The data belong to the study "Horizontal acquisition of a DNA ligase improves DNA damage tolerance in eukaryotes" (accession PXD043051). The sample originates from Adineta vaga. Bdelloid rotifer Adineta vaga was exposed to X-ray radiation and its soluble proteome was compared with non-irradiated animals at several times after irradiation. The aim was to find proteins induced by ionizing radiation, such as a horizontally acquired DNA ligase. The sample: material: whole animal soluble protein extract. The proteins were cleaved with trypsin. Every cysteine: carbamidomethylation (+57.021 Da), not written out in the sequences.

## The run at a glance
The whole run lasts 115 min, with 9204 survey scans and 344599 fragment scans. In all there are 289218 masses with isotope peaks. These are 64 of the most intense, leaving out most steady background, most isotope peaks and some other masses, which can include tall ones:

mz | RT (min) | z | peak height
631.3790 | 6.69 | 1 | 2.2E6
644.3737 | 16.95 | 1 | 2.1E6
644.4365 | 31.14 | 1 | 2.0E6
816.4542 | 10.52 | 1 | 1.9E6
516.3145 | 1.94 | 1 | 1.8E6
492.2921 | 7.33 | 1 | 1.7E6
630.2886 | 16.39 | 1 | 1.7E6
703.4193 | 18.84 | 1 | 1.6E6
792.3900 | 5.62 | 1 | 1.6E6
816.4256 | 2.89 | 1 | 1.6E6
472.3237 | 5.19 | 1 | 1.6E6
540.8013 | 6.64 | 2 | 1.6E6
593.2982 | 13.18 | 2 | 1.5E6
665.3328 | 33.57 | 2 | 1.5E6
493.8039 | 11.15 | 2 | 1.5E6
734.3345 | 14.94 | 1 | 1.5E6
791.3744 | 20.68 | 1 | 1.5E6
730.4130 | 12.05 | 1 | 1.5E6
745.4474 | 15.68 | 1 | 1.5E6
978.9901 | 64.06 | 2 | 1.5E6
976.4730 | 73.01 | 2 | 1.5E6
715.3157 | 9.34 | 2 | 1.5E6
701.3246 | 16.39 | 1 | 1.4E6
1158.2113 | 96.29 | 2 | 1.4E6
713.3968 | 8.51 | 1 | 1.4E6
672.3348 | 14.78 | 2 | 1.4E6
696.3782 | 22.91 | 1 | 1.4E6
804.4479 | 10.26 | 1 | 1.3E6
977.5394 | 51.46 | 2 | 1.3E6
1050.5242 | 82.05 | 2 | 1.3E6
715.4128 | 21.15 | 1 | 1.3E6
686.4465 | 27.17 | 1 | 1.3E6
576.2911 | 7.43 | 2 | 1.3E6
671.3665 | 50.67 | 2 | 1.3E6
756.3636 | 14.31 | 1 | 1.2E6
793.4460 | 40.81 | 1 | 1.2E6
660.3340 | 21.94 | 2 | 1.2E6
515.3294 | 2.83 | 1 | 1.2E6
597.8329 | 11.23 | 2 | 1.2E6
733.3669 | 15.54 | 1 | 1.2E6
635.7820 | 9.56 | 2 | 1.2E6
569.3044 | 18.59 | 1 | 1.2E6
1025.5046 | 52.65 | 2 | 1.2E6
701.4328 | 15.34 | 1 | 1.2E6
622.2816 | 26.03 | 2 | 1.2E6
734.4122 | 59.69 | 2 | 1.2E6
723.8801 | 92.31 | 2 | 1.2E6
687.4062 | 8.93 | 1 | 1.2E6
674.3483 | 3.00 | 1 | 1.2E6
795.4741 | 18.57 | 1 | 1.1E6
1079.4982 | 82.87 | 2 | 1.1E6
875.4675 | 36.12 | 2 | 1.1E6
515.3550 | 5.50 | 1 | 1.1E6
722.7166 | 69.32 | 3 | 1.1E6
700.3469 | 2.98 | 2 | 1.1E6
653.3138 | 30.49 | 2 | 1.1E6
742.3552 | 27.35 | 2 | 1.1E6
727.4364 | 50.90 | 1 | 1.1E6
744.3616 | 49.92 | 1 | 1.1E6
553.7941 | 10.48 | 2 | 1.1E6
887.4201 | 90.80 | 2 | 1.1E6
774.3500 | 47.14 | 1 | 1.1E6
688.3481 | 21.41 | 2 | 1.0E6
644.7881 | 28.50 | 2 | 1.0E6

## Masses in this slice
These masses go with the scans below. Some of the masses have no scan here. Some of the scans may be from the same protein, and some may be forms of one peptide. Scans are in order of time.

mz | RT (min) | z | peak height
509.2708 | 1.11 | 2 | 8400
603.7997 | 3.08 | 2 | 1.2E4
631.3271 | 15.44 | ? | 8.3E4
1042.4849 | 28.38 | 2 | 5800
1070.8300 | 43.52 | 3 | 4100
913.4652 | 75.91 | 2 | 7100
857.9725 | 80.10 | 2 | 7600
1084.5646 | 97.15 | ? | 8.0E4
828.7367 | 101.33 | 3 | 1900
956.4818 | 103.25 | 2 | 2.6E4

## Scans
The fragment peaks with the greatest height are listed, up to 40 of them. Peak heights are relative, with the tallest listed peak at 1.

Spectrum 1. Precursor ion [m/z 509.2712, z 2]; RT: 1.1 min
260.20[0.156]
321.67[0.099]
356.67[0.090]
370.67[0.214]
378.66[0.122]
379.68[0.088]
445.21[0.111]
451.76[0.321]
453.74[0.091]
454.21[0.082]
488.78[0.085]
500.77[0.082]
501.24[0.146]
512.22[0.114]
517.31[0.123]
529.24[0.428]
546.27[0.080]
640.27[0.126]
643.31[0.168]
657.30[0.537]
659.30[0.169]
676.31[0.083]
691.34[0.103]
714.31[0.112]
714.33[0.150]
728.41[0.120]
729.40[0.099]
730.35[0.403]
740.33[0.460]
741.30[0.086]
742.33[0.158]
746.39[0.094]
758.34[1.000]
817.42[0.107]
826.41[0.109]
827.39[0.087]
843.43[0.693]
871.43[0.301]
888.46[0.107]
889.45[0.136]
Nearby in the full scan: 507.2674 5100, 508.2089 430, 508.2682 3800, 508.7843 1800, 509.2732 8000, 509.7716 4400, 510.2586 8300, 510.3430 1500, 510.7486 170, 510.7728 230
Rank 1: DRQEQTLK, 95%
From: Sperm-associated antigen 17 (XAT740_LOCUS19463, A0A814QPS9, Adineta ricciae)
What each peak is: 260.20: y2+, 370.67: b6-H2O++, 379.68: b6++, 451.76: y7++, 501.24: a4+, 512.22: b4-NH3+, 529.24: b4+, 640.27: b5-NH3+, 657.30: b5+, 730.35: a6+, 740.33: b6-H2O+, 746.39: y6+, 758.34: b6+, 843.43: a7+, 871.43: b7+

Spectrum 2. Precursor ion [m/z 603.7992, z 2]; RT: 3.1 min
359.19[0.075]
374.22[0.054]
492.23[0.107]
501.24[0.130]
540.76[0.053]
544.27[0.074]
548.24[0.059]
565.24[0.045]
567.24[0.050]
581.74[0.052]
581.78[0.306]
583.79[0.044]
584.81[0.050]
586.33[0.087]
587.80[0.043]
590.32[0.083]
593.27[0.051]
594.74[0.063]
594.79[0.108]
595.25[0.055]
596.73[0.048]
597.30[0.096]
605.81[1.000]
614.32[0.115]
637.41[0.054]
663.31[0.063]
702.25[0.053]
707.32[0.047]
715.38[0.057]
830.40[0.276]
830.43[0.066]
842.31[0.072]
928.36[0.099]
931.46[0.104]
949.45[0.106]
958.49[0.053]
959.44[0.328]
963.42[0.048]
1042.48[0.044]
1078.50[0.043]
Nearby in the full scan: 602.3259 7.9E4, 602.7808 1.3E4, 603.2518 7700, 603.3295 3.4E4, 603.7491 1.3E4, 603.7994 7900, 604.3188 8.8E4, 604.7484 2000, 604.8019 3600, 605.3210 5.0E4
Rank 1: TRDQITDETK, 90%
From: Sperm-associated antigen 17 (XAT740_LOCUS19463, A0A814QPS9, Adineta ricciae)
What each peak is: 359.19: y3-H2O+, 492.23: y4+, 501.24: b4+, 544.27: y9-H2O++, 586.33: a5+, 593.27: y5+, 594.79: p-H2O++, 597.30: b5-NH3+, 614.32: b5+, 715.38: b6+, 830.40: b7+, 949.45: y8+, 959.44: b8+, 1042.48: b9-H2O+

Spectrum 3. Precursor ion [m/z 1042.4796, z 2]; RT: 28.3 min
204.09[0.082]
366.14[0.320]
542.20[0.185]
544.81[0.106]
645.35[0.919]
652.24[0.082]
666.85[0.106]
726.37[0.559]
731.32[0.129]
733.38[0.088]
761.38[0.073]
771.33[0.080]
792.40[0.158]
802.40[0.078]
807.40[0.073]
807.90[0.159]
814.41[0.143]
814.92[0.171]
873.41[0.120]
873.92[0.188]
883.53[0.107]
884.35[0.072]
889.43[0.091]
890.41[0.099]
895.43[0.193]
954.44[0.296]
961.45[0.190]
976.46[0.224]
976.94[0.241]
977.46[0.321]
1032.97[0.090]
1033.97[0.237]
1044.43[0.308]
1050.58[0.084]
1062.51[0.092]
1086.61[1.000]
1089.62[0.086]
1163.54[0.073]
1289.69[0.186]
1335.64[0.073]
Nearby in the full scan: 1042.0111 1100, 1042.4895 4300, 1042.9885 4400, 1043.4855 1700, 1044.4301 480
Rank 1: STSVSSEAGNTTAEDEQTIR picked at isotope +1, 85%; or other, 15%
From: Sperm-associated antigen 17 (XAT740_LOCUS19463, A0A814QPS9, Adineta ricciae)
What each peak is: 731.32: b8-H2O+, 761.38: y6+, 873.41: y7-NH3+, 890.41: y7+, 961.45: y8+, 1032.97: p-H2O++, 1062.51: y9+, 1163.54: y10+

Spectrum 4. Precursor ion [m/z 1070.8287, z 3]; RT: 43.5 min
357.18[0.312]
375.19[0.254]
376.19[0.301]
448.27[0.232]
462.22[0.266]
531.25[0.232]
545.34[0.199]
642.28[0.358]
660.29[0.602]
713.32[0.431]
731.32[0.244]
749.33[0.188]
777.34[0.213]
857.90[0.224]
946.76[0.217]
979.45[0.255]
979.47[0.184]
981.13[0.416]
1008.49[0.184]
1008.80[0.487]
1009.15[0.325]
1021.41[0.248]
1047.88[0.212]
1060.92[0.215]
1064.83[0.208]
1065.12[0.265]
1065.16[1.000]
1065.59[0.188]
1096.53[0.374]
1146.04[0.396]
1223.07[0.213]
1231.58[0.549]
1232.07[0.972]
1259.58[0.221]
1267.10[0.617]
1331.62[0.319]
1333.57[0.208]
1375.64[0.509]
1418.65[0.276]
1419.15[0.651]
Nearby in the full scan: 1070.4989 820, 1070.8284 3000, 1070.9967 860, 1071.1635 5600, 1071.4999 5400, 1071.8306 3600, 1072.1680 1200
Rank 1: STSVSSEAGNTTAEDEQTIRDDYAHPTSLK, 90%
From: Sperm-associated antigen 17 (XAT740_LOCUS19463, A0A814QPS9, Adineta ricciae)
What each peak is: 357.18: b4-H2O+, 375.19: b4+, 448.27: y4+, 462.22: b5+, 531.25: b6-H2O+, 545.34: y5+, 660.29: b7-H2O+, 731.32: b8-H2O+, 749.33: b8+, 1064.83: p-H2O+++, 1065.16: p-NH3+++, 1146.04: y20++, 1223.07: y22-NH3++, 1231.58: y22++, 1232.07: y22++ M+1, 1267.10: y23++, 1331.62: y24++, 1333.57: b25++, 1418.65: y26++, 1419.15: y26++ M+1

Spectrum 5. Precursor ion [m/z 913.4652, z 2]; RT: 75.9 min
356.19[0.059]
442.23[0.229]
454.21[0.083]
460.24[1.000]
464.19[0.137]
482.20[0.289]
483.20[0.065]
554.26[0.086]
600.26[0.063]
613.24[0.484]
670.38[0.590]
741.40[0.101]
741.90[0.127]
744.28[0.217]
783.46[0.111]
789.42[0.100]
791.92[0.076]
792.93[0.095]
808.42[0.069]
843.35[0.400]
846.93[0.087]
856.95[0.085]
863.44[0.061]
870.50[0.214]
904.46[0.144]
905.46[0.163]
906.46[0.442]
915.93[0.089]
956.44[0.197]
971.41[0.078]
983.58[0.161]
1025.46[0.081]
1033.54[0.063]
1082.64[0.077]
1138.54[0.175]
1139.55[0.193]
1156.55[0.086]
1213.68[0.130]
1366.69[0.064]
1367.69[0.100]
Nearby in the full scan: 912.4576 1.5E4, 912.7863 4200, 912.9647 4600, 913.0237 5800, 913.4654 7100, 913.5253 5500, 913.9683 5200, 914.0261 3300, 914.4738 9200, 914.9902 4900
Rank 1: DQTHMMVLSLPIPTDK, 99%
From: Sperm-associated antigen 17 (XAT740_LOCUS19463, A0A814QPS9, Adineta ricciae)
What each peak is: 442.23: y4-H2O+, 460.24: y4+, 464.19: b4-H2O+, 482.20: b4+, 613.24: b5+, 670.38: y6+, 741.40: y13++, 741.90: y13++ M+1, 744.28: b6+, 783.46: y7+, 791.92: y14++, 843.35: b7+, 846.93: y15-H2O++, 870.50: y8+, 904.46: p-H2O++, 956.44: b8+, 983.58: y9+, 1025.46: b9-H2O+, 1082.64: y10+, 1138.54: b10-H2O+, 1139.55: b10-H2O+ M+1, 1156.55: b10+, 1213.68: y11+, 1366.69: b12+, 1367.69: b12+ M+1

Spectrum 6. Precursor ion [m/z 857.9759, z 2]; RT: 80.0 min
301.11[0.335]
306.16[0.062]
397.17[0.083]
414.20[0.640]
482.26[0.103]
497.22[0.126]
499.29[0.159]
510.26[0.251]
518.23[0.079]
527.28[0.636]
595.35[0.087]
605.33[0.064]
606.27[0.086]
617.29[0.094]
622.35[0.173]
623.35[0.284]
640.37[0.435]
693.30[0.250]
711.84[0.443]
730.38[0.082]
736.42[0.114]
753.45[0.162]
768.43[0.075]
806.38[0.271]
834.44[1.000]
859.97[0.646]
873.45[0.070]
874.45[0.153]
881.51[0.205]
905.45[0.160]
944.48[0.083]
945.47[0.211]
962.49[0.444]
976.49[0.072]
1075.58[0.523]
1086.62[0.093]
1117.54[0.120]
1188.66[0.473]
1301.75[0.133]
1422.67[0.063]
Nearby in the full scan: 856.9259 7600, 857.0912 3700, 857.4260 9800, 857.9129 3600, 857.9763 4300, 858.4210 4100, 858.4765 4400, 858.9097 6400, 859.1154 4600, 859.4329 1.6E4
Rank 1: NGELIILQPDGGIFTK, 90%
From: a variant or close relative of Sperm-associated antigen 17 (XAT740_LOCUS19463, A0A814QPS9, Adineta ricciae)
What each peak is: 301.11: b3+, 397.17: b4-NH3+, 414.20: b4+, 499.29: a5+, 510.26: b5-NH3+, 527.28: b5+, 605.33: y6-NH3+, 622.35: y6+, 640.37: b6+, 736.42: b7-NH3+, 753.45: b7+, 834.44: y8+, 881.51: b8+, 944.48: y9-H2O+, 945.47: y9-NH3+, 962.49: y9+, 1075.58: y10+, 1188.66: y11+, 1301.75: y12+

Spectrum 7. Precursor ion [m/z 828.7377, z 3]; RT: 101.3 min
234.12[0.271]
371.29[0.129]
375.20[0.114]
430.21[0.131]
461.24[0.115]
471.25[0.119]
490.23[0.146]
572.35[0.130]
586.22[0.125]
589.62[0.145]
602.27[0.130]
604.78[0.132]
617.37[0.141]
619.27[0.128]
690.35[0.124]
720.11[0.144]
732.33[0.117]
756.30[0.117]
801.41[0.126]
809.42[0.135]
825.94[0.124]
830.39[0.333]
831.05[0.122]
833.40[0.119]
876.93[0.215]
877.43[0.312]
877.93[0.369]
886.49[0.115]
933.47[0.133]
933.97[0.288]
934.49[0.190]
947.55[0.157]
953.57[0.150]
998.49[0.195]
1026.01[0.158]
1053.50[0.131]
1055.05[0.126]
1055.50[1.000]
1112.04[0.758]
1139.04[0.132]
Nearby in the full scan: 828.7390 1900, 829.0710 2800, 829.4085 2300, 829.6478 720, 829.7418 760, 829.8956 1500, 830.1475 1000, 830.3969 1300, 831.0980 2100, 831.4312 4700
Rank 1: NFLDEISYEIVDWLRDEEAK, 90%
From: Sperm-associated antigen 17 (XAT740_LOCUS19463, A0A814QPS9, Adineta ricciae)
What each peak is: 234.12: a2+, 375.20: b3+, 471.25: int(LDEI), 490.23: b4+, 619.27: b5+, 833.40: y13++, 876.93: y14++, 877.43: y14++ M+1, 877.93: y14++ M+2, 933.47: y15++, 933.97: y15++ M+1, 1055.50: y17++, 1112.04: y18++

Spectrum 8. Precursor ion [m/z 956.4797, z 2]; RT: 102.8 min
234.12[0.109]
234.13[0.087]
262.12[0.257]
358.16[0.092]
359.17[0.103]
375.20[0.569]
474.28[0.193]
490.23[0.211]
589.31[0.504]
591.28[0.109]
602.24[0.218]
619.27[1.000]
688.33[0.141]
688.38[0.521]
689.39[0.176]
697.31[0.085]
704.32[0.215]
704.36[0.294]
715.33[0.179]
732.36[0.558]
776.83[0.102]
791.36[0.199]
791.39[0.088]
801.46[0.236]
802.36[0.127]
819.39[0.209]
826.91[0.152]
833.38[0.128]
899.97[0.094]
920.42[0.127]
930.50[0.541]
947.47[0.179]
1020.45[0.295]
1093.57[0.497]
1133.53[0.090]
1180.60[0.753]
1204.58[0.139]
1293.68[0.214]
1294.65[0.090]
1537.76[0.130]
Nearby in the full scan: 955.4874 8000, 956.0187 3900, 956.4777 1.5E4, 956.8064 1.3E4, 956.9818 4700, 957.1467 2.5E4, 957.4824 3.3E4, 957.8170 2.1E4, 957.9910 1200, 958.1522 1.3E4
Relative to scan 7, this peptide measures about 572.25 Da lighter. Shared peaks include scan 7's b3+, b4+ and b5+.
Rank 1: NFLDEISYEIVDWLR, 99%
From: Sperm-associated antigen 17 (XAT740_LOCUS19463, A0A814QPS9, Adineta ricciae)
What each peak is: 234.12: a2+, 262.12: b2+, 358.16: int(LDE), 375.20: b3+, 474.28: y3+, 490.23: b4+, 589.31: y4+, 591.28: a5+, 602.24: b5-NH3+, 619.27: b5+, 688.38: y5+, 704.36: a6+, 715.33: b6-NH3+, 732.36: b6+, 801.46: y6+, 802.36: b7-NH3+, 819.39: b7+, 930.50: y7+, 947.47: p-H2O++, 1093.57: y8+, 1180.60: y9+, 1293.68: y10+, 1537.76: y12+

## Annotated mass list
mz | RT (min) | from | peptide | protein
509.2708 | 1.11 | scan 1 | DRQEQTLK | Sperm-associated antigen 17 (A0A814QPS9)
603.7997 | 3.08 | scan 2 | TRDQITDETK | Sperm-associated antigen 17 (A0A814QPS9)
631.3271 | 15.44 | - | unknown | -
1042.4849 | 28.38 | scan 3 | STSVSSEAGNTTAEDEQTIR picked at isotope +1 | Sperm-associated antigen 17 (A0A814QPS9)
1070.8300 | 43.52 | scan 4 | STSVSSEAGNTTAEDEQTIRDDYAHPTSLK | Sperm-associated antigen 17 (A0A814QPS9)
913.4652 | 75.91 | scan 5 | DQTHMMVLSLPIPTDK | Sperm-associated antigen 17 (A0A814QPS9)
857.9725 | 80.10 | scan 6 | NGELIILQPDGGIFTK | a variant or close relative of Sperm-associated antigen 17 (A0A814QPS9)
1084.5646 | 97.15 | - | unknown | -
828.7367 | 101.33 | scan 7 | NFLDEISYEIVDWLRDEEAK | Sperm-associated antigen 17 (A0A814QPS9)
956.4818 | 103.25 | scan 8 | NFLDEISYEIVDWLR | Sperm-associated antigen 17 (A0A814QPS9)

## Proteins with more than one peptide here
- Scans 1, 2, 3, 4, 5, 6, 7 and 8: 8 peptides of Sperm-associated antigen 17 (XAT740_LOCUS19463, A0A814QPS9, Adineta ricciae) or of its close relatives.